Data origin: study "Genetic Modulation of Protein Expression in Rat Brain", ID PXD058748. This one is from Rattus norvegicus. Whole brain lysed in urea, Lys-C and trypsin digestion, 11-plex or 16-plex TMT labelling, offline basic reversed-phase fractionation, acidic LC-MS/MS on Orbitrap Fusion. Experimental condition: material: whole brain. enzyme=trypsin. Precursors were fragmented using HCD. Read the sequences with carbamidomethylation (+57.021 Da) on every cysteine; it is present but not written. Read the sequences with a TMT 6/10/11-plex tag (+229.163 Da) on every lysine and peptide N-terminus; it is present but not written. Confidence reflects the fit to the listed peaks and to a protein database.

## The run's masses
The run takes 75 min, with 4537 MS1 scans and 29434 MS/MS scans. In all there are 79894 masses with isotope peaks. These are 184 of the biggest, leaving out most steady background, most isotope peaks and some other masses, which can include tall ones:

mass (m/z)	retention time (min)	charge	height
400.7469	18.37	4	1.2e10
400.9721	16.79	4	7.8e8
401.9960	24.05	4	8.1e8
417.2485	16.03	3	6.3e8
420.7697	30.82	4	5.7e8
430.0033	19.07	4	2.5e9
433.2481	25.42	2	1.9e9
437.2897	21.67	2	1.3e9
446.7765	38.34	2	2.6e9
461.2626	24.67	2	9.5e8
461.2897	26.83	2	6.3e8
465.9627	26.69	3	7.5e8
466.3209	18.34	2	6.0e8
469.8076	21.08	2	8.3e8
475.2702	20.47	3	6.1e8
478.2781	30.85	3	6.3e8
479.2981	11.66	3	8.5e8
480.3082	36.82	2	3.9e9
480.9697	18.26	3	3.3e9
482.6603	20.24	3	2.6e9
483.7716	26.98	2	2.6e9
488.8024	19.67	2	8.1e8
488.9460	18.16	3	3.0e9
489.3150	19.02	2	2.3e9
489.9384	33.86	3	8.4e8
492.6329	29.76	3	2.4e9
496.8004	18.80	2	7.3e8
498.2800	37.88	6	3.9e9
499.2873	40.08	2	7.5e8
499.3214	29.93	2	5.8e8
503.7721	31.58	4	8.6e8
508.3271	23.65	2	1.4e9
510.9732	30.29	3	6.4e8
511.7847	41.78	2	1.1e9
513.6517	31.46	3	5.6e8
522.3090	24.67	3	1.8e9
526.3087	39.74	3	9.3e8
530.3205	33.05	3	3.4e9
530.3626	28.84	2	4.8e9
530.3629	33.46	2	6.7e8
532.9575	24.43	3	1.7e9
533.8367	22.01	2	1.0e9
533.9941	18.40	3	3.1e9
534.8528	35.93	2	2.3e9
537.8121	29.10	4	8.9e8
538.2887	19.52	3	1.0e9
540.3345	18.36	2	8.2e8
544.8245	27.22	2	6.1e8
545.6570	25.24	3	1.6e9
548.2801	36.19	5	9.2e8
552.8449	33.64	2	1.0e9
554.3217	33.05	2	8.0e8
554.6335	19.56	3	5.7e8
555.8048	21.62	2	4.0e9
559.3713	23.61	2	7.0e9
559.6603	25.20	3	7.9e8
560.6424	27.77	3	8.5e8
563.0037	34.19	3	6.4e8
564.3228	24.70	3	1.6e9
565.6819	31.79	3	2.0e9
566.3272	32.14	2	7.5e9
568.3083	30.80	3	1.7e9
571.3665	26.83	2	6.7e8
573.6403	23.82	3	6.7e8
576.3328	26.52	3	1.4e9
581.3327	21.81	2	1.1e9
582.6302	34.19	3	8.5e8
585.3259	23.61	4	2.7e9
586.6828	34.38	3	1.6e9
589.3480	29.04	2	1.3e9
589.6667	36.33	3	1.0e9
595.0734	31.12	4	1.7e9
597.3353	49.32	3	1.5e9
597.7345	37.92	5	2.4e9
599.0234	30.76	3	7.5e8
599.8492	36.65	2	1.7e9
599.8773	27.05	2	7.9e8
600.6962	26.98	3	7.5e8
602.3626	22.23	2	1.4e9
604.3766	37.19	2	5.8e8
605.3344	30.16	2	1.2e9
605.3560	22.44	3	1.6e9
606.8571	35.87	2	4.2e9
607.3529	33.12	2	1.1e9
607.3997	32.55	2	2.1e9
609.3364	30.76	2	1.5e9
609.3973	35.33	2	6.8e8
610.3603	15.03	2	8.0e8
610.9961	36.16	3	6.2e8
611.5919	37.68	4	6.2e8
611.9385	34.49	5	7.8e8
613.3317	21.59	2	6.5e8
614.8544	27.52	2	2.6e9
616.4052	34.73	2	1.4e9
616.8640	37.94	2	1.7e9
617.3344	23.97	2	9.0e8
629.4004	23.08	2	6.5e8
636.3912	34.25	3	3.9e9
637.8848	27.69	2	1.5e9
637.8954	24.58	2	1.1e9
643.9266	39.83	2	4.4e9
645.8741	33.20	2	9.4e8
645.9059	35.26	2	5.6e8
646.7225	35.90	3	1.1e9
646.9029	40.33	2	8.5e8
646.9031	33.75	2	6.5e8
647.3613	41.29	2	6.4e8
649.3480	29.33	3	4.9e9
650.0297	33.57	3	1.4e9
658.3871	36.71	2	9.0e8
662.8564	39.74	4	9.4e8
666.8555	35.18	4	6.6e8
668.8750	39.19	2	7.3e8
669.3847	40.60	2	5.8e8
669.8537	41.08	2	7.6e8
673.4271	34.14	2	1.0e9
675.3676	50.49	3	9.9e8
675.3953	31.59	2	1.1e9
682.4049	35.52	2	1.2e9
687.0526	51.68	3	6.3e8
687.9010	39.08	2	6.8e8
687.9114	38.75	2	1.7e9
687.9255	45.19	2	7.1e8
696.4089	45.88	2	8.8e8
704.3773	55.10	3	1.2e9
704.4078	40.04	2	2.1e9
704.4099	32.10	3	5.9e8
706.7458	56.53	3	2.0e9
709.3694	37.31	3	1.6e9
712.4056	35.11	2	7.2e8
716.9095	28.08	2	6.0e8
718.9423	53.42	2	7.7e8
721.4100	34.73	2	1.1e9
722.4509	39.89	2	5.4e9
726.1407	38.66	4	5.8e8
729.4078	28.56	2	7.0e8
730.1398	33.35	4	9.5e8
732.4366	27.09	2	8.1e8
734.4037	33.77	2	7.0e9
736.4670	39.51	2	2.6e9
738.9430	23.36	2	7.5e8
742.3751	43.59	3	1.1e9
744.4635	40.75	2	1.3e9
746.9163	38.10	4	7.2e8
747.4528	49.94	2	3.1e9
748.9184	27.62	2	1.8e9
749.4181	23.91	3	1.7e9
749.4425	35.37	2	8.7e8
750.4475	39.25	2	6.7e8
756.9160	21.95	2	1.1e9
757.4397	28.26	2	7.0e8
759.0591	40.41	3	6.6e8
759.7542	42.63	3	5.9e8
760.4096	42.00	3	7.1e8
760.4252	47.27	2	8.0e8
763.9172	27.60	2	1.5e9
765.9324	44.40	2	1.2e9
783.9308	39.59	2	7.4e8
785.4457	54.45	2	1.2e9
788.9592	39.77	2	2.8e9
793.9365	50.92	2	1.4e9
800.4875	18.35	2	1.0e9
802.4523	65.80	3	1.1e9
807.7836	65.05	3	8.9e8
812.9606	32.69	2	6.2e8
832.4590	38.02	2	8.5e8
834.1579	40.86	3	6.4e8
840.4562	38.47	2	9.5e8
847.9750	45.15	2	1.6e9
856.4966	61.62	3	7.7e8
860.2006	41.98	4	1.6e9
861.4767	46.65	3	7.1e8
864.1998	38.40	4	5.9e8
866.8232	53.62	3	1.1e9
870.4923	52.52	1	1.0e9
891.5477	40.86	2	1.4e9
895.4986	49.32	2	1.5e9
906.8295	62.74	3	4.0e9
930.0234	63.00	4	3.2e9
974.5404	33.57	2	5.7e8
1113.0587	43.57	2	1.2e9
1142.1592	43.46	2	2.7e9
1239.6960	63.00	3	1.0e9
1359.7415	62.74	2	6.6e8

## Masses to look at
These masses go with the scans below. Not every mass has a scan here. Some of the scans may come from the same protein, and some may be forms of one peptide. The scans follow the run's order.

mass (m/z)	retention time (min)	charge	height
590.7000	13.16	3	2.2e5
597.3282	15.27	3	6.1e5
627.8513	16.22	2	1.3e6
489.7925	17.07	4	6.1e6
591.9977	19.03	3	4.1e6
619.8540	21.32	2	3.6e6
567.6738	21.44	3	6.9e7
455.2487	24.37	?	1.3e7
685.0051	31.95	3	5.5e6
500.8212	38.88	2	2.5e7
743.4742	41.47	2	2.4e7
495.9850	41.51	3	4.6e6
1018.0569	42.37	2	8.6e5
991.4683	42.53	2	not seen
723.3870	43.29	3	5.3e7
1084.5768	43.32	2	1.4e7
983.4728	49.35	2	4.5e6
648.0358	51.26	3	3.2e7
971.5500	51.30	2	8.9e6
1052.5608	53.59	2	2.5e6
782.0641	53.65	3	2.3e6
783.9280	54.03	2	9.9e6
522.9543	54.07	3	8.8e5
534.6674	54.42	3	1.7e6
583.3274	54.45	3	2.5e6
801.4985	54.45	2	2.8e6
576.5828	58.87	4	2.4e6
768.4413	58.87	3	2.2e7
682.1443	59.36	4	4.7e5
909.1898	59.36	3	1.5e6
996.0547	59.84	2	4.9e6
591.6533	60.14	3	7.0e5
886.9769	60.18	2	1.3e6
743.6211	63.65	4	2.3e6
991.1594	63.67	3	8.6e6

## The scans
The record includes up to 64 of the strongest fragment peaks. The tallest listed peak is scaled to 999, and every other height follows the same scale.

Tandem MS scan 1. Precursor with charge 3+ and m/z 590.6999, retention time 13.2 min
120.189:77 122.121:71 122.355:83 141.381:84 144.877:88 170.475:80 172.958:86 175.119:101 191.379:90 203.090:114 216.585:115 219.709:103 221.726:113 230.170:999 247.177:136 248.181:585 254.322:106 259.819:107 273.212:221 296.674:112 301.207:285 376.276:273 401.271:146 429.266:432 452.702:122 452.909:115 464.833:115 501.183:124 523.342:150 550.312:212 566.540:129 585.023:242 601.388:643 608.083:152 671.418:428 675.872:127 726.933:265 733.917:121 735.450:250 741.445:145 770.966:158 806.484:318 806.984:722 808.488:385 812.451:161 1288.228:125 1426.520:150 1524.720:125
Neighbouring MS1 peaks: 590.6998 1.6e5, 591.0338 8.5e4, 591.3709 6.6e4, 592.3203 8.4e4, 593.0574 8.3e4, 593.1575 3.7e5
Plausible peptides:
1. AQPAQSKPQK, good
From: PDZ and LIM domain protein 7 (Pdlim7, Q9Z1Z9)
Annotated peaks: 376.28 [y1], 601.39 [y3], 523.34 [y5++], 671.42 [y8++], 735.45 [y9++], 301.21 [b1], 429.27 [b2], 812.45 [b6], 726.93 [y9-NH3++], 273.21 [a1], 401.27 [a2], 585.02 [precursor-NH3+++], 741.45 [internal-PAQSK], 230.17 [cleaved tag]

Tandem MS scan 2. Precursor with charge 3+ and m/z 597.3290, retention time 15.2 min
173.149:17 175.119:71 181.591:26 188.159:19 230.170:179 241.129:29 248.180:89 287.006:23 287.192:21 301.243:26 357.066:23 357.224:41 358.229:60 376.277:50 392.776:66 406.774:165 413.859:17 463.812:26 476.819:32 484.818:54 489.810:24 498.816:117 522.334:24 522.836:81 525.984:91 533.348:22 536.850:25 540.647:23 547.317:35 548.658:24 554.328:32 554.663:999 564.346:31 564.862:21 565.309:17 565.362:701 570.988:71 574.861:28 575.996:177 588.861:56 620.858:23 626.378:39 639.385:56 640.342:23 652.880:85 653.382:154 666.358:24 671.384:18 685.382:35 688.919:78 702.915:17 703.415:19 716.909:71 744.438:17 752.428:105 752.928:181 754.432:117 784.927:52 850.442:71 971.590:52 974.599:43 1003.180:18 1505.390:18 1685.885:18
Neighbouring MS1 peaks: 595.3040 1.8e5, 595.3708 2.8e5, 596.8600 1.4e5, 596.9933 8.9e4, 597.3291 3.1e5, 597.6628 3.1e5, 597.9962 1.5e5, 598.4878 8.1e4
Plausible peptides:
1. GAPKPSPM(+15.99)EVM(+15.99)R, good
From: Putative monooxygenase p33MONOX (P33monox, Q5U2R6)
Annotated peaks: 175.12 [y1], 287.19 [b1], 358.23 [b2], 406.77 [b4++], 498.82 [b6++], 620.86 [b8++], 685.38 [b9++], 357.22 [y3-CH4SO], 489.81 [b6-H2O++], 576.00 [precursor-CH4SO+++], 230.17 [cleaved tag]

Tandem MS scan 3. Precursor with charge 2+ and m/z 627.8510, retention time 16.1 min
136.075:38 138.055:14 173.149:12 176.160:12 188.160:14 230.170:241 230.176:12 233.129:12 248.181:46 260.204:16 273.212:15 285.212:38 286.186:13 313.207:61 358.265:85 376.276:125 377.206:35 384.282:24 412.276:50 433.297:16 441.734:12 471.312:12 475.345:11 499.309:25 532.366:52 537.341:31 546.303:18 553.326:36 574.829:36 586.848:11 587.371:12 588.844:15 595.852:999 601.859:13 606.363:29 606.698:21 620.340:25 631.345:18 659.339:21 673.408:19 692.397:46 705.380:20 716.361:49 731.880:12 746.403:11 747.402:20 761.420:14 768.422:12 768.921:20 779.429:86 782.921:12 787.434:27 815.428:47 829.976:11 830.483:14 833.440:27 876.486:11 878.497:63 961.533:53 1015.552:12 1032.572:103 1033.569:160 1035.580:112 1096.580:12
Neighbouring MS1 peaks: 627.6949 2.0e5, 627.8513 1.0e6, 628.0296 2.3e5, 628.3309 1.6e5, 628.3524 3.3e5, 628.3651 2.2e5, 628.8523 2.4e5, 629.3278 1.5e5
Plausible peptides:
1. M(+15.99)VSCGVK, good
From: EMAP like 6 (Eml6, A0ABK0LRF1)
Annotated peaks: 376.28 [y1], 475.35 [y2], 532.37 [y3], 692.40 [y4], 779.43 [y5], 878.50 [y6], 377.21 [b1], 358.27 [y1-H2O], 761.42 [y5-H2O], 412.28 [b2-CH4SO], 499.31 [b3-CH4SO], 659.34 [b4-CH4SO], 716.36 [b5-CH4SO], 815.43 [b6-CH4SO], 595.85 [precursor-CH4SO++], 230.17 [cleaved tag]

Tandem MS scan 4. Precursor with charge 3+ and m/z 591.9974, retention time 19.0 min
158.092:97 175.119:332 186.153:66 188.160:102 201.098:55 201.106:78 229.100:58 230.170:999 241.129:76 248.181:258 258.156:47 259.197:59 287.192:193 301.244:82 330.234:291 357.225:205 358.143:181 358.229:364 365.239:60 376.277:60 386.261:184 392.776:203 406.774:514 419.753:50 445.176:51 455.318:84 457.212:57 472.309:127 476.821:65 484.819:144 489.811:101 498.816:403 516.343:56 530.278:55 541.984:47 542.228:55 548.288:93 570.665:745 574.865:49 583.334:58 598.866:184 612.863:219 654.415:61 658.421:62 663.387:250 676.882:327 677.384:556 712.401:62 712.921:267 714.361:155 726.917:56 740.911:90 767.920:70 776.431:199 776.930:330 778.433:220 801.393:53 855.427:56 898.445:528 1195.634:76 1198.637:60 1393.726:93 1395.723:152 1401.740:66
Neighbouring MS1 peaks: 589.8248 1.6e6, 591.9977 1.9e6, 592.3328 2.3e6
Compared with scan 2, this peptide measures about 15.99 Da lighter. The peaks in common include that scan's b1, b2, b4++, b6++ and y1. Shifted by that mass, divided by the ion's charge: scan 2's b8++ to 612.86, b9++ to 677.38.
Plausible peptides:
1. GAPKPSPMEVM(+15.99)R, firm
From: Putative monooxygenase p33MONOX (P33monox, Q5U2R6)
Annotated peaks: 175.12 [y1], 287.19 [b1], 358.23 [b2], 406.77 [b4++], 498.82 [b6++], 612.86 [b8++], 677.38 [b9++], 726.92 [b10++], 158.09 [y1-NH3], 258.16 [y2-CH4SO], 357.23 [y3-CH4SO], 714.36 [y6-CH4SO], 801.39 [y7-CH4SO], 898.45 [y8-CH4SO], 489.81 [b6-H2O++], 259.20 [a1], 330.23 [a2], 570.67 [precursor-CH4SO+++], 358.14 [internal-PME], 445.18 [internal-SPME], 457.21 [internal-PMEV], 542.23 [internal-PSPME], 230.17 [cleaved tag]

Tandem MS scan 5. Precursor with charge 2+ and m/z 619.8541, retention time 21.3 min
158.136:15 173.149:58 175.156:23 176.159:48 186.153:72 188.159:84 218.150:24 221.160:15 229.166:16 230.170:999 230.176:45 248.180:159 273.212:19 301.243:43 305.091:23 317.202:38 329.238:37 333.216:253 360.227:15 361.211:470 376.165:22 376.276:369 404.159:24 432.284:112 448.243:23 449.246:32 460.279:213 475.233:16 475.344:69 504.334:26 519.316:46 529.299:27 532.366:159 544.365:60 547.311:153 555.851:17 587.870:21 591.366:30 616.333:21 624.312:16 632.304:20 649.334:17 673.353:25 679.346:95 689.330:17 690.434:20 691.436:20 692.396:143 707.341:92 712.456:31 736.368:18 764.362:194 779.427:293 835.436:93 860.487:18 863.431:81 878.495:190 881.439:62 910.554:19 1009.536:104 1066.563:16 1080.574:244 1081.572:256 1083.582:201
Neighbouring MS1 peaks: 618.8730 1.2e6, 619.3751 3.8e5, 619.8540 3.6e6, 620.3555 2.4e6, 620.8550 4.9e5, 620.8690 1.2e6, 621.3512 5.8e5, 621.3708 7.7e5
Against scan 3, this peptide measures about 15.99 Da lighter. Shared peaks include scan 3's y1, y2, y3, y4, y5 and y6. Shifted by that mass: scan 3's b1 to 361.21.
Plausible peptides:
1. MVSCGVK, firm
From: EMAP like 6 (Eml6, A0ABK0LRF1)
Annotated peaks: 376.28 [y1], 475.34 [y2], 532.37 [y3], 692.40 [y4], 779.43 [y5], 878.50 [y6], 361.21 [b1], 460.28 [b2], 547.31 [b3], 707.34 [b4], 764.36 [b5], 863.43 [b6], 860.49 [y6-H2O], 529.30 [b3-H2O], 689.33 [b4-H2O], 333.22 [a1], 432.28 [a2], 519.32 [a3], 679.35 [a4], 736.37 [a5], 835.44 [a6], 305.09 [internal-SCG], 404.16 [internal-VSCG], 230.17 [cleaved tag]

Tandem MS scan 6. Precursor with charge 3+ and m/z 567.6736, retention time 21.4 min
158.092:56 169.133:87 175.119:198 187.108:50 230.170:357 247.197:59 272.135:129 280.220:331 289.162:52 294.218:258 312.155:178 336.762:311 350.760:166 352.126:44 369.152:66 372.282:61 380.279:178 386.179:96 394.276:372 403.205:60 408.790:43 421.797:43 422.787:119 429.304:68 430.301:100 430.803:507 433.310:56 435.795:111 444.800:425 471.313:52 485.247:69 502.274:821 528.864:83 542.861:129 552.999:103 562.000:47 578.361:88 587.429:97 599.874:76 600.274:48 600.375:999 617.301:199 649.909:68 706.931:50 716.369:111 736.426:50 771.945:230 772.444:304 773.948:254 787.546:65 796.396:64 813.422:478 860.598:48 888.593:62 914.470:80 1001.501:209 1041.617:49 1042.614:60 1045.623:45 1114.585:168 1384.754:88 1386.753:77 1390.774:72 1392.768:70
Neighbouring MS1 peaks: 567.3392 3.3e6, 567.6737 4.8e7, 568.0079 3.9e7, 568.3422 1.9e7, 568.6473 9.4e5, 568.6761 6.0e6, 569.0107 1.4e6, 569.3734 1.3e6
Plausible peptides:
1. KISTPVDVNNR, firm
From: T-complex protein 1 subunit gamma (Cct3, Q6P502)
Annotated peaks: 175.12 [y1], 289.16 [y2], 403.21 [y3], 502.27 [y4], 617.30 [y5], 716.37 [y6], 813.42 [y7], 914.47 [y8], 1001.50 [y9], 1114.59 [y10], 587.43 [b1], 294.22 [b1++], 350.76 [b2++], 787.55 [b3], 394.28 [b3++], 888.59 [b4], 444.80 [b4++], 542.86 [b6++], 600.38 [b7++], 649.91 [b8++], 706.93 [b9++], 158.09 [y1-NH3], 272.14 [y2-NH3], 386.18 [y3-NH3], 485.25 [y4-NH3], 600.27 [y5-NH3], 796.40 [y7-NH3], 435.80 [b4-H2O++], 860.60 [a4], 562.00 [precursor-NH3+++], 312.16 [internal-PVD], 230.17 [cleaved tag]

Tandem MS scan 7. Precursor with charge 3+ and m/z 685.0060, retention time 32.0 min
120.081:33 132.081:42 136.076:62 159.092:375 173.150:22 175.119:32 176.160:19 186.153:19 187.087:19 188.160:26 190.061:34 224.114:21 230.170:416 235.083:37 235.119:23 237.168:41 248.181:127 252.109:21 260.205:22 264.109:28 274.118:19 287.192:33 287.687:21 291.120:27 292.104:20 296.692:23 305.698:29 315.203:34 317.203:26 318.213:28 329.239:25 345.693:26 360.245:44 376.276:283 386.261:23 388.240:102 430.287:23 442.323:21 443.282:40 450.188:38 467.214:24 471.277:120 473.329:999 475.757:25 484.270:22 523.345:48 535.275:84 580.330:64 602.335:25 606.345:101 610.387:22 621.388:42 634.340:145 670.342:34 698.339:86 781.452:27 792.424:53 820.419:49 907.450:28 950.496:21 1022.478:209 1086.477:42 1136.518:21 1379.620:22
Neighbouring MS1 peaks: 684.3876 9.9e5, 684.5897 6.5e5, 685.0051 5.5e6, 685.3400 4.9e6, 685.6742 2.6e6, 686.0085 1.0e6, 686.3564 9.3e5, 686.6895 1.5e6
Plausible peptides:
1. GTM(+15.99)YWSDWGNHPK, firm
From: Prolow-density lipoprotein receptor-related protein 1 (Lrp1, G3V928)
Annotated peaks: 376.28 [y1], 473.33 [y2], 237.17 [y2++], 610.39 [y3], 305.70 [y3++], 781.45 [y5], 484.27 [y6++], 287.19 [b1], 388.24 [b2], 535.28 [b3], 698.34 [b4], 1086.48 [b7], 950.50 [y6-NH3], 475.76 [y6-NH3++], 471.28 [b3-CH4SO], 634.34 [b4-CH4SO], 820.42 [b5-CH4SO], 907.45 [b6-CH4SO], 1022.48 [b7-CH4SO], 1379.62 [b10-CH4SO], 360.25 [a2], 670.34 [a4], 224.11 [internal-NH-CO], 235.12 [internal-HP], 252.11 [internal-NH], 274.12 [internal-WS], 136.08 [imm(Y)], 159.09 [imm(W)], 230.17 [cleaved tag]

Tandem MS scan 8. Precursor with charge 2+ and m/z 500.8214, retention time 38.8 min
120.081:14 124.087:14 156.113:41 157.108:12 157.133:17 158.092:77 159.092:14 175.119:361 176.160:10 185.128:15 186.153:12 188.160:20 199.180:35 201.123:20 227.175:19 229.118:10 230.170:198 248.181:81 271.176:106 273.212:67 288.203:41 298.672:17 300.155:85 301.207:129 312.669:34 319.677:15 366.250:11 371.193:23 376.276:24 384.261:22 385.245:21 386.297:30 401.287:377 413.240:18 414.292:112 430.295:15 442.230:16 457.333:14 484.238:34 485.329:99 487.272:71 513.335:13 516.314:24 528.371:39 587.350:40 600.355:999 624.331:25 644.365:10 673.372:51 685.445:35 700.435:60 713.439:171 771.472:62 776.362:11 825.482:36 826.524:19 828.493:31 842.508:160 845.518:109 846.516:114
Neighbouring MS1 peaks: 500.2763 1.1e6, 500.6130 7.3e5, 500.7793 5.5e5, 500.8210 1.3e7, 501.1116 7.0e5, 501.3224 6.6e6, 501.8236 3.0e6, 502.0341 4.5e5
Plausible peptides:
1. ALADILR, firm
From: Shisa family member 6 (Shisa6, A0A8I6AEE6)
Annotated peaks: 175.12 [y1], 288.20 [y2], 401.29 [y3], 516.31 [y4], 587.35 [y5], 700.44 [y6], 301.21 [b1], 414.29 [b2], 485.33 [b3], 600.36 [b4], 713.44 [b5], 826.52 [b6], 157.11 [y1-H2O], 158.09 [y1-NH3], 271.18 [y2-NH3], 384.26 [y3-NH3], 273.21 [a1], 386.30 [a2], 457.33 [a3], 685.45 [a5], 157.13 [internal-LA-CO], 185.13 [internal-LA], 199.18 [internal-IL-CO], 201.12 [internal-DI-CO], 227.18 [internal-IL], 229.12 [internal-DI], 300.16 [internal-LAD], 413.24 [internal-LADI], 230.17 [cleaved tag]

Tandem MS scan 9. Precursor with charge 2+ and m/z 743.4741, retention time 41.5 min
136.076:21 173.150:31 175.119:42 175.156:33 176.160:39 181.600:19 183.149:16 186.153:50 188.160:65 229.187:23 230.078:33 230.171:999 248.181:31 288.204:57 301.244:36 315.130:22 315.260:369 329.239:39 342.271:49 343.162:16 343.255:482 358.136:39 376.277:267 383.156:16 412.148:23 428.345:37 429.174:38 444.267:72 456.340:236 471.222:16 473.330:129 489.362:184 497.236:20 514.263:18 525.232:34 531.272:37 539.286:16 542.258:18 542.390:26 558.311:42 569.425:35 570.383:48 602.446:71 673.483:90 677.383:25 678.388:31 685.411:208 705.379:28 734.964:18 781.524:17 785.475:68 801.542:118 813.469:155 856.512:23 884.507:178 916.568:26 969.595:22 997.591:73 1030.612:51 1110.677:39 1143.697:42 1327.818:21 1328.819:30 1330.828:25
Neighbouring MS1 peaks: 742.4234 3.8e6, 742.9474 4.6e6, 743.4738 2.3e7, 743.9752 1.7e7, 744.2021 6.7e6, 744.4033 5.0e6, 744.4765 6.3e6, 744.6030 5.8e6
Plausible peptides:
1. IINDGAAILK, firm
From: Serine/threonine-protein phosphatase (Ppp3cc, E2CWF0)
Annotated peaks: 376.28 [y1], 489.36 [y2], 602.45 [y3], 673.48 [y4], 801.54 [y6], 916.57 [y7], 1030.61 [y8], 1143.70 [y9], 343.26 [b1], 456.34 [b2], 570.38 [b3], 685.41 [b4], 813.47 [b6], 884.51 [b7], 997.59 [b8], 1110.68 [b9], 315.26 [a1], 428.35 [a2], 542.39 [a3], 785.48 [a6], 856.51 [a7], 969.60 [a8], 734.96 [precursor-NH3++], 230.08 [internal-ND], 315.13 [internal-DGAA], 343.16 [internal-IND], 358.14 [internal-NDGA], 230.17 [cleaved tag]

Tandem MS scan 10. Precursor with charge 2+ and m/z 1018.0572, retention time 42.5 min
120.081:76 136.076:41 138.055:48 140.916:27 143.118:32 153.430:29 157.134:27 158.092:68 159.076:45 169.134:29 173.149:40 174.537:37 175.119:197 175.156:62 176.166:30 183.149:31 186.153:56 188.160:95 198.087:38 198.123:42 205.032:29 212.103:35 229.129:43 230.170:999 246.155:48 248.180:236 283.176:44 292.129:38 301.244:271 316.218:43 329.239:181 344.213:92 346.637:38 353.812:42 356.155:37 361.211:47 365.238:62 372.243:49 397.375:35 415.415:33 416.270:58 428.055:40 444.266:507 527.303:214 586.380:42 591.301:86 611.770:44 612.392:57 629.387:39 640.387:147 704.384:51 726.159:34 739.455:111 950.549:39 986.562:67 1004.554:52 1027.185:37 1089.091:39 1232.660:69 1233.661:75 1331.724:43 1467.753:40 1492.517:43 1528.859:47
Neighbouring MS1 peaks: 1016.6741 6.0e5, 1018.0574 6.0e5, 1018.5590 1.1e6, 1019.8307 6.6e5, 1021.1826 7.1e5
Plausible peptides:
1. VDM(+15.99)LVASAGTGGTITGIAR, good
From: Cystathionine beta-synthase (Cbs, P32232)
Annotated peaks: 175.12 [y1], 246.16 [y2], 1232.66 [y14], 1331.72 [y15], 329.24 [b1], 444.27 [b2], 591.30 [b3], 704.38 [b4], 158.09 [y1-NH3], 229.13 [y2-NH3], 527.30 [b3-CH4SO], 640.39 [b4-CH4SO], 739.46 [b5-CH4SO], 301.24 [a1], 230.17 [cleaved tag], 1233.66 [y14 M+1]

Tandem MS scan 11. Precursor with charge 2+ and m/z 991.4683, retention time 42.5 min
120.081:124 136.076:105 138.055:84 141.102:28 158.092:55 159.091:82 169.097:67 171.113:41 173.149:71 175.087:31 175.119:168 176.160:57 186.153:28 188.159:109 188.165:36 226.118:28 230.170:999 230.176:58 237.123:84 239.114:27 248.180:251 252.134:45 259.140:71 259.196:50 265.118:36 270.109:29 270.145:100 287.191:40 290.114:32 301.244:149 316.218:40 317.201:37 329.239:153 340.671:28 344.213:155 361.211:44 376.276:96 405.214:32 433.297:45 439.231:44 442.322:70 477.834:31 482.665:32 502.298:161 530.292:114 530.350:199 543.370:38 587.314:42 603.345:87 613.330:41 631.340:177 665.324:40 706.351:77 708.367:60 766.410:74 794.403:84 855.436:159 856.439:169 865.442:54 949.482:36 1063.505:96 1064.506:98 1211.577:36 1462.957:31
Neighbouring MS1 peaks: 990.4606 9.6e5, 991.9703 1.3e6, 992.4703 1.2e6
Plausible peptides:
1. GGWTYAM(+15.99)DFPATYTR, firm
From: Tectonin beta-propeller repeat-containing protein 1 (Tecpr1, Q3ZBA0)
Annotated peaks: 175.12 [y1], 439.23 [y3], 708.37 [y6], 855.44 [y7], 287.19 [b1], 344.21 [b2], 530.29 [b3], 631.34 [b4], 794.40 [b5], 865.44 [b6], 158.09 [y1-NH3], 259.14 [y2-NH3], 613.33 [b4-H2O], 1063.51 [b8-CH4SO], 259.20 [a1], 316.22 [a2], 502.30 [a3], 603.35 [a4], 766.41 [a5], 252.13 [internal-PAT-H2O], 270.15 [internal-PAT], 120.08 [imm(F)], 136.08 [imm(Y)], 159.09 [imm(W)], 230.17 [cleaved tag], 856.44 [y7 M+1], 1064.51 [b8-CH4SO M+1]

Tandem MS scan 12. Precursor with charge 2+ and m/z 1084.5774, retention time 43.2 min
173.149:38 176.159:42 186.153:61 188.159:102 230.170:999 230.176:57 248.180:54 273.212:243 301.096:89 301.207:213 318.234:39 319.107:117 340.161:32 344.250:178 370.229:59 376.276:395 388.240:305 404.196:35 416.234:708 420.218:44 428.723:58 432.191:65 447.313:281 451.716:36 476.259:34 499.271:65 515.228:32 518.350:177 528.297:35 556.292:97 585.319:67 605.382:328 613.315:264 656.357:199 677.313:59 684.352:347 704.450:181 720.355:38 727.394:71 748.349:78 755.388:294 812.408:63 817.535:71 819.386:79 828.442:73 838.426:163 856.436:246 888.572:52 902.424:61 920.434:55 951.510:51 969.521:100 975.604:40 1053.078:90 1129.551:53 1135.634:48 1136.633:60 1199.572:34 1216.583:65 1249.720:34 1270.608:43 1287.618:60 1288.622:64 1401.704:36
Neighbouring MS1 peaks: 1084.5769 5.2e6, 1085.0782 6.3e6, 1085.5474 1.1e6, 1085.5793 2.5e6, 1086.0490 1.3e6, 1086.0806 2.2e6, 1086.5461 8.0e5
Plausible peptides:
1. ADM(+15.99)GGAATICSAIVSAAK, firm
From: Cytosol aminopeptidase (Lap3, Q68FS4)
Annotated peaks: 376.28 [y1], 447.31 [y2], 518.35 [y3], 605.38 [y4], 704.45 [y5], 817.54 [y6], 888.57 [y7], 975.60 [y8], 1135.63 [y9], 301.21 [b1], 416.23 [b2], 677.31 [b5], 748.35 [b6], 819.39 [b7], 920.43 [b8], 499.27 [b3-CH4SO], 556.29 [b4-CH4SO], 613.32 [b5-CH4SO], 684.35 [b6-CH4SO], 755.39 [b7-CH4SO], 856.44 [b8-CH4SO], 902.42 [b8-H2O], 969.52 [b9-CH4SO], 1129.55 [b10-CH4SO], 1216.58 [b11-CH4SO], 1287.62 [b12-CH4SO], 273.21 [a1], 388.24 [a2], 720.36 [a6], 301.10 [internal-CSA-H2O], 319.11 [internal-CSA], 432.19 [internal-ICSA], 230.17 [cleaved tag], 1136.63 [y9 M+1], 1288.62 [b12-CH4SO M+1]

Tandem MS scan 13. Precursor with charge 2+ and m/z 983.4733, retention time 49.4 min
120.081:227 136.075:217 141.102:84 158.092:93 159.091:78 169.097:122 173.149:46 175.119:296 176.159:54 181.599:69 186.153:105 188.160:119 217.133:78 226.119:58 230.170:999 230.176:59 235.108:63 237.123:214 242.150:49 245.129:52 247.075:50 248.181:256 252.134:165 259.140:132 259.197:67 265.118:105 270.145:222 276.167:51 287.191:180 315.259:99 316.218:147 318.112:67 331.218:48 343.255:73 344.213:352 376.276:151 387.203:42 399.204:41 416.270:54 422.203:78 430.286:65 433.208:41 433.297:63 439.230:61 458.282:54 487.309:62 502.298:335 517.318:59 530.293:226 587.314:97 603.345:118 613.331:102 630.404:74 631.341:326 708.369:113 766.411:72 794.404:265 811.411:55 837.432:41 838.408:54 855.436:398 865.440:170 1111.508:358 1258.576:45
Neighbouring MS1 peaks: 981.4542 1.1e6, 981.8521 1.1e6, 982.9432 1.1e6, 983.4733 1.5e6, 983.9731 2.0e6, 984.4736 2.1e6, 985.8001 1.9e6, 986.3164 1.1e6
Against scan 11, this peptide measures about 15.99 Da lighter. Recurring here: scan 11's b3, b4, b5, b6, y1, y3, y6 and y7.
Plausible peptides:
1. GGWTYAMDFPATYTR, firm
From: Tectonin beta-propeller repeat-containing protein 1 (Tecpr1, Q3ZBA0)
Annotated peaks: 175.12 [y1], 276.17 [y2], 439.23 [y3], 708.37 [y6], 855.44 [y7], 287.19 [b1], 344.21 [b2], 530.29 [b3], 631.34 [b4], 794.40 [b5], 865.44 [b6], 1111.51 [b8], 1258.58 [b9], 158.09 [y1-NH3], 259.14 [y2-NH3], 422.20 [y3-NH3], 837.43 [y7-H2O], 838.41 [y7-NH3], 613.33 [b4-H2O], 259.20 [a1], 316.22 [a2], 502.30 [a3], 603.35 [a4], 766.41 [a5], 141.10 [internal-PA-CO], 169.10 [internal-PA], 217.13 [internal-FP-CO], 235.11 [internal-YA], 237.12 [internal-TY-CO], 245.13 [internal-FP], 247.08 [internal-MD], 252.13 [internal-PAT-H2O], 265.12 [internal-TY], 270.15 [internal-PAT], 318.11 [internal-AMD], 433.21 [internal-PATY], 120.08 [imm(F)], 136.08 [imm(Y)], 159.09 [imm(W)], 230.17 [cleaved tag]

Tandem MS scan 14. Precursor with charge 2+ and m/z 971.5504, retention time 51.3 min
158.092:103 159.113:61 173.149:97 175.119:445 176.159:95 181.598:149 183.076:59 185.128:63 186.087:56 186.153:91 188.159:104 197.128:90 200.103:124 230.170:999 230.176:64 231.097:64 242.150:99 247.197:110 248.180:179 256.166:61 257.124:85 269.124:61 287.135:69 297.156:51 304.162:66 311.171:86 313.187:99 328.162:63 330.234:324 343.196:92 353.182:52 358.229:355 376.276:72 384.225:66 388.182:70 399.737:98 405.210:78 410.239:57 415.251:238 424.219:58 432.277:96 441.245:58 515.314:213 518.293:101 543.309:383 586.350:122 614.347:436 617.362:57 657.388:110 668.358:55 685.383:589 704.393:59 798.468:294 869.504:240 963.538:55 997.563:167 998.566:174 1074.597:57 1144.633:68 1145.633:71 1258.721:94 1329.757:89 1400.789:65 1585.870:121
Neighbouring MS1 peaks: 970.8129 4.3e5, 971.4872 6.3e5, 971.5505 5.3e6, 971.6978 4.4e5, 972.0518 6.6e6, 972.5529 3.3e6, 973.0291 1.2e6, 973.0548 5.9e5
Plausible peptides:
1. QGQAALAQLQSVLTER, firm
From: Tubulin-specific chaperone C (Tbcc, M0R7S2)
Annotated peaks: 175.12 [y1], 304.16 [y2], 405.21 [y3], 518.29 [y4], 617.36 [y5], 704.39 [y6], 1144.63 [y10], 358.23 [b1], 415.25 [b2], 543.31 [b3], 614.35 [b4], 685.38 [b5], 798.47 [b6], 869.50 [b7], 997.56 [b8], 158.09 [y1-NH3], 287.14 [y2-NH3], 388.18 [y3-NH3], 668.36 [b5-NH3], 330.23 [a1], 515.31 [a3], 586.35 [a4], 657.39 [a5], 185.13 [internal-AL], 186.09 [internal-GQ], 200.10 [internal-QA], 231.10 [internal-TE], 242.15 [internal-QL], 256.17 [internal-AAL], 257.12 [internal-GQA], 313.19 [internal-LAQ], 328.16 [internal-GQAA], 384.23 [internal-QAAL], 441.25 [internal-AQLQ], 230.17 [cleaved tag], 998.57 [b8 M+1], 1145.63 [y10 M+1]

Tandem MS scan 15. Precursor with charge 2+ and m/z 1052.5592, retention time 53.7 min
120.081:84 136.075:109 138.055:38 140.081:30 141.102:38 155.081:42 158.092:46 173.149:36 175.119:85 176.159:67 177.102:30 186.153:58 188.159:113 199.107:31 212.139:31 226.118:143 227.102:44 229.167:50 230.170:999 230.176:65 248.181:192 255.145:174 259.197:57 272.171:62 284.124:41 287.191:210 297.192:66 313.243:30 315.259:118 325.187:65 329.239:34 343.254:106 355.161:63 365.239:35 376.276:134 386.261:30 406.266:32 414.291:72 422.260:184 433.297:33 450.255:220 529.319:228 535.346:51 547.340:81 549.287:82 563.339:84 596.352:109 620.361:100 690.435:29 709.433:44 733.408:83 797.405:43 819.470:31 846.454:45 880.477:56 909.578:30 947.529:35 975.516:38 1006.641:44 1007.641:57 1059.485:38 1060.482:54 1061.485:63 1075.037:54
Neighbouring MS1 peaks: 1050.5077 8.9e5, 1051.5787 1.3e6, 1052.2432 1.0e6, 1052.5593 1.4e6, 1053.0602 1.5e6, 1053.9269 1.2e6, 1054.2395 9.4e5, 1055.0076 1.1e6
Plausible peptides:
1. IADFGFSNEFTVGNK, firm
From: Serine/threonine-protein kinase MARK1 (Mark1, O08678)
Annotated peaks: 376.28 [y1], 547.34 [y3], 343.25 [b1], 414.29 [b2], 529.32 [b3], 733.41 [b5], 880.48 [b6], 315.26 [a1], 120.08 [imm(F)], 230.17 [cleaved tag]

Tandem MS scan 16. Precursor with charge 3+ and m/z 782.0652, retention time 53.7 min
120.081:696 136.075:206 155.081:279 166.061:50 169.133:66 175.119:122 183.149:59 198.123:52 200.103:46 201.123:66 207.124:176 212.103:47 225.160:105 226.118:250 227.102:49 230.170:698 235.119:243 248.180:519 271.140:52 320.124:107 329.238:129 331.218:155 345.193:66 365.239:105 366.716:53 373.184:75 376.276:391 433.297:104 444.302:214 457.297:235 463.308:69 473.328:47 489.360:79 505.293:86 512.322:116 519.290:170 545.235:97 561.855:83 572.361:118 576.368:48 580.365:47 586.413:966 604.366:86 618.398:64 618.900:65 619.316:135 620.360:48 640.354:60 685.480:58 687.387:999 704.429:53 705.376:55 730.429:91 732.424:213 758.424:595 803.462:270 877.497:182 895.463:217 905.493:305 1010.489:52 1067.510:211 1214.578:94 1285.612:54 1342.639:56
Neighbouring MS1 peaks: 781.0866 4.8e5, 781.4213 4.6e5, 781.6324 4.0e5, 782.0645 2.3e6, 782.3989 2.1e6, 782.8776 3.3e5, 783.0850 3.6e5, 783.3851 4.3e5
Plausible peptides:
1. TLQDAFPGAFGDLYTQNTR, firm
From: Glypican-1 (Gpc1, P35053)
Annotated peaks: 175.12 [y1], 619.32 [y5], 895.46 [y7], 1010.49 [y8], 1067.51 [y9], 1214.58 [y10], 1285.61 [y11], 1342.64 [y12], 331.22 [b1], 444.30 [b2], 572.36 [b3], 687.39 [b4], 758.42 [b5], 905.49 [b6], 373.18 [y3-NH3], 730.43 [a5], 877.50 [a6], 226.12 [internal-PGA], 320.12 [internal-FGD], 545.24 [internal-PGAFGD], 120.08 [imm(F)], 136.08 [imm(Y)], 230.17 [cleaved tag]

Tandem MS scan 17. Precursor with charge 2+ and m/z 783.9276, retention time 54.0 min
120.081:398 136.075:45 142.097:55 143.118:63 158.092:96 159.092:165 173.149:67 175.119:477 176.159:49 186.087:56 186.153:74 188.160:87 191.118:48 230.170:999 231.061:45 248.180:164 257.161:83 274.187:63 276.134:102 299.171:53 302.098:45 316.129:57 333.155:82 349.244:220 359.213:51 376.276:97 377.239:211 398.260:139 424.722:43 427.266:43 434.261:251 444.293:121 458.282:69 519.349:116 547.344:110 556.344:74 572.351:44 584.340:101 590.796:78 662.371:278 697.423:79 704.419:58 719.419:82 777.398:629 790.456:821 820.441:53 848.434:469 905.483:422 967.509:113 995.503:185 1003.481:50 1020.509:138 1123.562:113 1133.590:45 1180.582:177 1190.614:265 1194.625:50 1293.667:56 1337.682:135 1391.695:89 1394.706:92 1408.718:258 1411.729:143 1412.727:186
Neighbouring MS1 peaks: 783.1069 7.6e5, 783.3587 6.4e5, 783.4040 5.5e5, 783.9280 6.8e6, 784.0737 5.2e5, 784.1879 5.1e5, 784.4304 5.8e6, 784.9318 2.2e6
Plausible peptides:
1. FGIDDAFQGLVR, firm
From: GTP-binding protein Rit2 (Rit2, Q5BJQ5)
Annotated peaks: 175.12 [y1], 274.19 [y2], 444.29 [y4], 572.35 [y5], 719.42 [y6], 790.46 [y7], 905.48 [y8], 1020.51 [y9], 1133.59 [y10], 1190.61 [y11], 377.24 [b1], 434.26 [b2], 547.34 [b3], 662.37 [b4], 777.40 [b5], 848.43 [b6], 995.50 [b7], 1123.56 [b8], 1180.58 [b9], 1293.67 [b10], 158.09 [y1-NH3], 257.16 [y2-NH3], 427.27 [y4-NH3], 1003.48 [y9-NH3], 349.24 [a1], 519.35 [a3], 820.44 [a6], 967.51 [a7], 186.09 [internal-QG], 231.06 [internal-DD], 276.13 [internal-FQ], 299.17 [internal-QGL], 302.10 [internal-DDA], 333.16 [internal-FQG], 120.08 [imm(F)], 230.17 [cleaved tag]

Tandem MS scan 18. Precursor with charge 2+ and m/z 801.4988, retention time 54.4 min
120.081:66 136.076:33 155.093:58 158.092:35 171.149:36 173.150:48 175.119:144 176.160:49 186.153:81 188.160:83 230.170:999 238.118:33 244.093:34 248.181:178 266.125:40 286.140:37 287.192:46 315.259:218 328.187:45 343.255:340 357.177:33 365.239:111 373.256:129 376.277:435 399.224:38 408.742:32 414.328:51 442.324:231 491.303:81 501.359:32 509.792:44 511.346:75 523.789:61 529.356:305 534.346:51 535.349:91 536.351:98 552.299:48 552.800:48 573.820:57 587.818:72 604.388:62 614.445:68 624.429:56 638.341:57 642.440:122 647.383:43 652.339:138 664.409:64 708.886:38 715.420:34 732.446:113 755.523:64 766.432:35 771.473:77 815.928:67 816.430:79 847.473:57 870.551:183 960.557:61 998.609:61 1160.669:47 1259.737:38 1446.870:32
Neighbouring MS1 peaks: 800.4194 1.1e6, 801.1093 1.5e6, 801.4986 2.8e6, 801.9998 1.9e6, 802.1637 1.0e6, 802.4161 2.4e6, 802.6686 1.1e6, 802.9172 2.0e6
Plausible peptides:
1. LVSIIDQIDK, firm
From: Radial spoke head protein 9 homolog (Rsph9, A0A0G2KAI9)
Annotated peaks: 376.28 [y1], 491.30 [y2], 604.39 [y3], 732.45 [y4], 847.47 [y5], 960.56 [y6], 1160.67 [y8], 1259.74 [y9], 343.26 [b1], 442.32 [b2], 529.36 [b3], 642.44 [b4], 755.52 [b5], 870.55 [b6], 998.61 [b7], 715.42 [y4-NH3], 511.35 [b3-H2O], 624.43 [b4-H2O], 315.26 [a1], 414.33 [a2], 501.36 [a3], 614.45 [a4], 244.09 [internal-DQ], 357.18 [internal-IDQ], 230.17 [cleaved tag]

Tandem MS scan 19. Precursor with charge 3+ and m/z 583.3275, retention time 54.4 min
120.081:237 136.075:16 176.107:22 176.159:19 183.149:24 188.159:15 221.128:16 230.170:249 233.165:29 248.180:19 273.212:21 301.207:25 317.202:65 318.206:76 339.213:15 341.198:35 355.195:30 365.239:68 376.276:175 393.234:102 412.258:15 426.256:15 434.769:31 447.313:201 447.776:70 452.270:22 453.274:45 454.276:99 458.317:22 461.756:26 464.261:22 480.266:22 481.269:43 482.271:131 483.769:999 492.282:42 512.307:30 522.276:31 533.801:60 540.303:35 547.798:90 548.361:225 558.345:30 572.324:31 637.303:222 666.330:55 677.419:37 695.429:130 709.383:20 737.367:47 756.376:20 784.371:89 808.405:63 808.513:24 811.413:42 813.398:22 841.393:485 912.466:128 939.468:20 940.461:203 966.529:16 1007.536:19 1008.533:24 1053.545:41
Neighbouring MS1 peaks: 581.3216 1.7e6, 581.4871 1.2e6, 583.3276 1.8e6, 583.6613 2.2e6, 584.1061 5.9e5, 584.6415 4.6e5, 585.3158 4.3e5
Plausible peptides:
1. YEDFGVLFTAK, firm
From: Plasma alpha-L-fucosidase (Fuca2, Q6AYS4)
Annotated peaks: 376.28 [y1], 447.31 [y2], 548.36 [y3], 695.43 [y4], 808.51 [y5], 393.23 [b1], 522.28 [b2], 637.30 [b3], 784.37 [b4], 841.39 [b5], 940.46 [b6], 1053.55 [b7], 677.42 [y4-H2O], 339.21 [y4-H2O++], 365.24 [a1], 756.38 [a4], 813.40 [a5], 912.47 [a6], 120.08 [imm(F)], 136.08 [imm(Y)], 230.17 [cleaved tag]

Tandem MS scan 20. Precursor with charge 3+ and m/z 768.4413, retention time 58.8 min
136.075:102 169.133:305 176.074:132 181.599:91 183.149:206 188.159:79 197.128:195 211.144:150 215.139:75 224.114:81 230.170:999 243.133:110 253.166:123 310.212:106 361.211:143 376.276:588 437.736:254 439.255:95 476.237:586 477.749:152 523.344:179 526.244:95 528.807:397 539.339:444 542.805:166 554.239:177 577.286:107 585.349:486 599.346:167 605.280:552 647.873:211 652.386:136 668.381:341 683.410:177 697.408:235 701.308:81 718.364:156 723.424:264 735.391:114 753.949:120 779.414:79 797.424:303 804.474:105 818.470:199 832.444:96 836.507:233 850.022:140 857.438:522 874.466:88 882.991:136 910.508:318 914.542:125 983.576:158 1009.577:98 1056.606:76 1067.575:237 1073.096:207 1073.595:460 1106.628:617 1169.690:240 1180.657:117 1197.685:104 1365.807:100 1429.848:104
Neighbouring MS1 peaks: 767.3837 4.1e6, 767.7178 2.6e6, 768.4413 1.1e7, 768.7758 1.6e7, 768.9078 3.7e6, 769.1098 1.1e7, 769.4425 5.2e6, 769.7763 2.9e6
Plausible peptides:
1. MDELRPLIPVLEEYK, firm
From: Noelin (Olfm1, Q62609)
Annotated peaks: 376.28 [y1], 539.34 [y2], 668.38 [y3], 797.42 [y4], 910.51 [y5], 1009.58 [y6], 1106.63 [y7], 1429.85 [y10], 850.02 [y12++], 914.54 [y13++], 361.21 [b1], 476.24 [b2], 605.28 [b3], 718.36 [b4], 874.47 [b5], 437.74 [b5++], 542.81 [b7++], 1197.69 [b8], 599.35 [b8++], 647.87 [b9++], 697.41 [b10++], 753.95 [b11++], 818.47 [b12++], 882.99 [b13++], 779.41 [y4-H2O], 857.44 [b5-NH3], 477.75 [b6-NH3++], 1067.58 [b7-NH3], 1180.66 [b8-NH3], 577.29 [a3], 1169.69 [a8], 169.13 [internal-PV-CO], 183.15 [internal-PL-CO], 197.13 [internal-PV], 211.14 [internal-PL], 215.14 [internal-EL-CO], 243.13 [internal-EL], 310.21 [internal-IPV], 439.26 [internal-PVLE], 136.08 [imm(Y)], 230.17 [cleaved tag]

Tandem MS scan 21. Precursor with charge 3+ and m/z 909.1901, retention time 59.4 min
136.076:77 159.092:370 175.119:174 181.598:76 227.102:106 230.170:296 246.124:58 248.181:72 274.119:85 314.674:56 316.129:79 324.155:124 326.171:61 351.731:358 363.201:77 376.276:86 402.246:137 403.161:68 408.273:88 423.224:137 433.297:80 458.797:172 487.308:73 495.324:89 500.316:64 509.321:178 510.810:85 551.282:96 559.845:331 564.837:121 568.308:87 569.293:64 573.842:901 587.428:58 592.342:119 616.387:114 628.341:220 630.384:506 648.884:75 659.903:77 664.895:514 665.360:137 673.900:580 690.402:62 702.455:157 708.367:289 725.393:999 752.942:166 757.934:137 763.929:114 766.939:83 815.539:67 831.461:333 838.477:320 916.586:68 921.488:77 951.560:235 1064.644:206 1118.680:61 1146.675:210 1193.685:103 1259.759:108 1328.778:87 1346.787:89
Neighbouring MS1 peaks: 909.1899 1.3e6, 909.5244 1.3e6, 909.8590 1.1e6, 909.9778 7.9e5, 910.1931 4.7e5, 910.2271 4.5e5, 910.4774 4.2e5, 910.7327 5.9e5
Plausible peptides:
1. KDLTTELSWELIIPPEVQR, firm
From: ER membrane protein complex subunit 1 (Emc1, A0A8I5ZYA8)
Annotated peaks: 175.12 [y1], 402.25 [y3], 628.34 [y5], 314.67 [y5++], 725.39 [y6], 363.20 [y6++], 838.48 [y7], 951.56 [y8], 1064.64 [y9], 1193.69 [y10], 587.43 [b1], 702.46 [b2], 351.73 [b2++], 815.54 [b3], 408.27 [b3++], 916.59 [b4], 458.80 [b4++], 509.32 [b5++], 1146.68 [b6], 573.84 [b6++], 1259.76 [b7], 630.38 [b7++], 1346.79 [b8], 673.90 [b8++], 766.94 [b9++], 831.46 [b10++], 708.37 [y6-NH3], 500.32 [b5-H2O++], 564.84 [b6-H2O++], 1328.78 [b8-H2O], 664.90 [b8-H2O++], 757.93 [b9-H2O++], 1118.68 [a6], 227.10 [internal-PE], 246.12 [internal-SW-CO], 274.12 [internal-SW], 316.13 [internal-WE], 324.16 [internal-PPE], 326.17 [internal-PEV], 403.16 [internal-SWE], 423.22 [internal-PPEV], 551.28 [internal-PPEVQ], 159.09 [imm(W)], 230.17 [cleaved tag]

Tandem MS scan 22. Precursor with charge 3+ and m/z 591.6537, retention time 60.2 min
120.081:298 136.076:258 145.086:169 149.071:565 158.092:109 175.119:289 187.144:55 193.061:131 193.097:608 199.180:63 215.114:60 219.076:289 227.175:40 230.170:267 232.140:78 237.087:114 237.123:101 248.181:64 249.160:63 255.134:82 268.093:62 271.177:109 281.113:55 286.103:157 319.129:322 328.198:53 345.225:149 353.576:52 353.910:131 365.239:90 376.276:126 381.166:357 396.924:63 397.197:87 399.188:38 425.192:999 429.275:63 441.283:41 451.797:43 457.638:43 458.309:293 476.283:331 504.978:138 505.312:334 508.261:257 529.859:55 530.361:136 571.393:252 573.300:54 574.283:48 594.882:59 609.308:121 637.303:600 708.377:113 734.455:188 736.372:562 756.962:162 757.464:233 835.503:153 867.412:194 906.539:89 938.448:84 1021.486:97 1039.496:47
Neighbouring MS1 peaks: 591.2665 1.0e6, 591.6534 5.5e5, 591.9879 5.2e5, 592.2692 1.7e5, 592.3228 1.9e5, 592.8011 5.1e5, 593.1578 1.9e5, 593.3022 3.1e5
Plausible peptides:
1. YDEVMATYILLGR, firm
From: Serine/threonine-protein kinase MARK1 (Mark1, O08678)
Annotated peaks: 175.12 [y1], 232.14 [y2], 345.23 [y3], 458.31 [y4], 571.39 [y5], 734.46 [y6], 835.50 [y7], 906.54 [y8], 508.26 [b2], 637.30 [b3], 736.37 [b4], 867.41 [b5], 938.45 [b6], 1039.50 [b7], 158.09 [y1-NH3], 215.11 [y2-NH3], 328.20 [y3-NH3], 441.28 [y4-NH3], 1021.49 [b7-H2O], 365.24 [a1], 609.31 [a3], 708.38 [a4], 136.08 [imm(Y)], 230.17 [cleaved tag]

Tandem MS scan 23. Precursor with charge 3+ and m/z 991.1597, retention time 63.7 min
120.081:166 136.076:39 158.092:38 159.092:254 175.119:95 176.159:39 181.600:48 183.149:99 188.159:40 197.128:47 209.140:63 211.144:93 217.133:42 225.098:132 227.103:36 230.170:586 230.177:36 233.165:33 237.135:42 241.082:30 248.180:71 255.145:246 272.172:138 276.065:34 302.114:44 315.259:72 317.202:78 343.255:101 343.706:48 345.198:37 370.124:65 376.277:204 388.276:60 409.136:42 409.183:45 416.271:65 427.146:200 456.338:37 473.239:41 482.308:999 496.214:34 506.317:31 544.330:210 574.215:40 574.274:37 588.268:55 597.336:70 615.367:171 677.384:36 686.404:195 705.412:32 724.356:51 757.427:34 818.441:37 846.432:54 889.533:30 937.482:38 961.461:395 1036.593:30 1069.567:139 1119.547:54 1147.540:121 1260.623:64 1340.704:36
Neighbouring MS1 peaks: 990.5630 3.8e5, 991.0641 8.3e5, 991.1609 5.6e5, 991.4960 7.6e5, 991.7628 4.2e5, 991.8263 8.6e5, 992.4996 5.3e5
Plausible peptides:
1. SVQAACDWLFSHVGDPFLDDPLPR, firm
From: Ubiquitin associated and SH3 domain containing, B (Ubash3b, A0A8I5YC04)
Annotated peaks: 175.12 [y1], 272.17 [y2], 482.31 [y4], 597.34 [y5], 1069.57 [y9], 317.20 [b1], 416.27 [b2], 544.33 [b3], 615.37 [b4], 686.40 [b5], 846.43 [b6], 961.46 [b7], 1147.54 [b8], 1260.62 [b9], 158.09 [y1-NH3], 255.15 [y2-NH3], 388.28 [a2], 818.44 [a6], 1119.55 [a8], 183.15 [internal-PL-CO], 209.14 [internal-HV-CO], 211.14 [internal-PL], 225.10 [internal-SH], 237.14 [internal-HV], 276.07 [internal-CD], 302.11 [internal-DW], 409.18 [internal-HVGD], 473.24 [internal-DPFL], 588.27 [internal-PFLDD], 120.08 [imm(F)], 159.09 [imm(W)], 230.17 [cleaved tag]

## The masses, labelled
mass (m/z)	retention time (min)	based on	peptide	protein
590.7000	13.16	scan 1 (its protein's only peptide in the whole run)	AQPAQSKPQK	Pdlim7 (rests on one peptide)
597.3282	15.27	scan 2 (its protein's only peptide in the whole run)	GAPKPSPM(+15.99)EVM(+15.99)R	P33monox (rests on one peptide)
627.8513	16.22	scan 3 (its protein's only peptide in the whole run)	M(+15.99)VSCGVK	Eml6 (rests on one peptide)
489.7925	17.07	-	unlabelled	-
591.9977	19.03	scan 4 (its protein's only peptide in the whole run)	GAPKPSPMEVM(+15.99)R	P33monox (rests on one peptide)
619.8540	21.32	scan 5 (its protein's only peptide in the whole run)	MVSCGVK	Eml6 (rests on one peptide)
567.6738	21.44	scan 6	KISTPVDVNNR	Cct3
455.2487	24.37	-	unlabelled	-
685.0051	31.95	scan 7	GTM(+15.99)YWSDWGNHPK	Lrp1
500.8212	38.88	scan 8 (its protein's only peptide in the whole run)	ALADILR	Shisa6 (rests on one peptide)
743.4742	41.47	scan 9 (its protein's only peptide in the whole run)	IINDGAAILK	Ppp3cc (rests on one peptide)
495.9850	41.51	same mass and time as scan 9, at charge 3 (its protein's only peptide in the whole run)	IINDGAAILK	Ppp3cc (rests on one peptide)
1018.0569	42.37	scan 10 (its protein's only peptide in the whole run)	VDM(+15.99)LVASAGTGGTITGIAR	Cbs (rests on one peptide)
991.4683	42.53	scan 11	GGWTYAM(+15.99)DFPATYTR	Tecpr1
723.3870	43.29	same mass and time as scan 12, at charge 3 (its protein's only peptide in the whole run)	ADM(+15.99)GGAATICSAIVSAAK	Lap3 (rests on one peptide)
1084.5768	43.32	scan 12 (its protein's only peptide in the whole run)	ADM(+15.99)GGAATICSAIVSAAK	Lap3 (rests on one peptide)
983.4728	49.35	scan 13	GGWTYAMDFPATYTR	Tecpr1
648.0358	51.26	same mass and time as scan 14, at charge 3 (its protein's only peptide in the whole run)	QGQAALAQLQSVLTER	Tbcc (rests on one peptide)
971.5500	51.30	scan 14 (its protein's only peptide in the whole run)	QGQAALAQLQSVLTER	Tbcc (rests on one peptide)
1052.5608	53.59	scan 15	IADFGFSNEFTVGNK	Mark1
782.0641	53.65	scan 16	TLQDAFPGAFGDLYTQNTR	Gpc1
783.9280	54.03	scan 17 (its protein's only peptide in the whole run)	FGIDDAFQGLVR	Rit2 (rests on one peptide)
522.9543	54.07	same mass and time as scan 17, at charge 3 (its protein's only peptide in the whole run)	FGIDDAFQGLVR	Rit2 (rests on one peptide)
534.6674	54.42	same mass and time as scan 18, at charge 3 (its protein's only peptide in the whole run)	LVSIIDQIDK	Rsph9 (rests on one peptide)
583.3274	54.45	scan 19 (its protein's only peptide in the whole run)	YEDFGVLFTAK	Fuca2 (rests on one peptide)
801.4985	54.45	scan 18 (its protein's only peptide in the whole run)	LVSIIDQIDK	Rsph9 (rests on one peptide)
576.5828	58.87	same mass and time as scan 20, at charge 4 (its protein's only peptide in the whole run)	MDELRPLIPVLEEYK	Olfm1 (rests on one peptide)
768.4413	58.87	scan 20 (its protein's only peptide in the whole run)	MDELRPLIPVLEEYK	Olfm1 (rests on one peptide)
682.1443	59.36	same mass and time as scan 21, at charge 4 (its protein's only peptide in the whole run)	KDLTTELSWELIIPPEVQR	Emc1 (rests on one peptide)
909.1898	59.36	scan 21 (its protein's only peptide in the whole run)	KDLTTELSWELIIPPEVQR	Emc1 (rests on one peptide)
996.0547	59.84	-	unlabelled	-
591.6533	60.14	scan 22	YDEVMATYILLGR	Mark1
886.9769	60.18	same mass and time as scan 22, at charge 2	YDEVMATYILLGR	Mark1
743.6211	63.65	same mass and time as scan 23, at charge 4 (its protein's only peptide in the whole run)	SVQAACDWLFSHVGDPFLDDPLPR	Ubash3b (rests on one peptide)
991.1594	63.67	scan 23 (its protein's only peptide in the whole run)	SVQAACDWLFSHVGDPFLDDPLPR	Ubash3b (rests on one peptide)

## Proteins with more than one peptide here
- Scans 15 and 22: 2 peptides of Serine/threonine-protein kinase MARK1 (Mark1, O08678). These scans cover residues 198-212 and 358-370 of its 793 residues.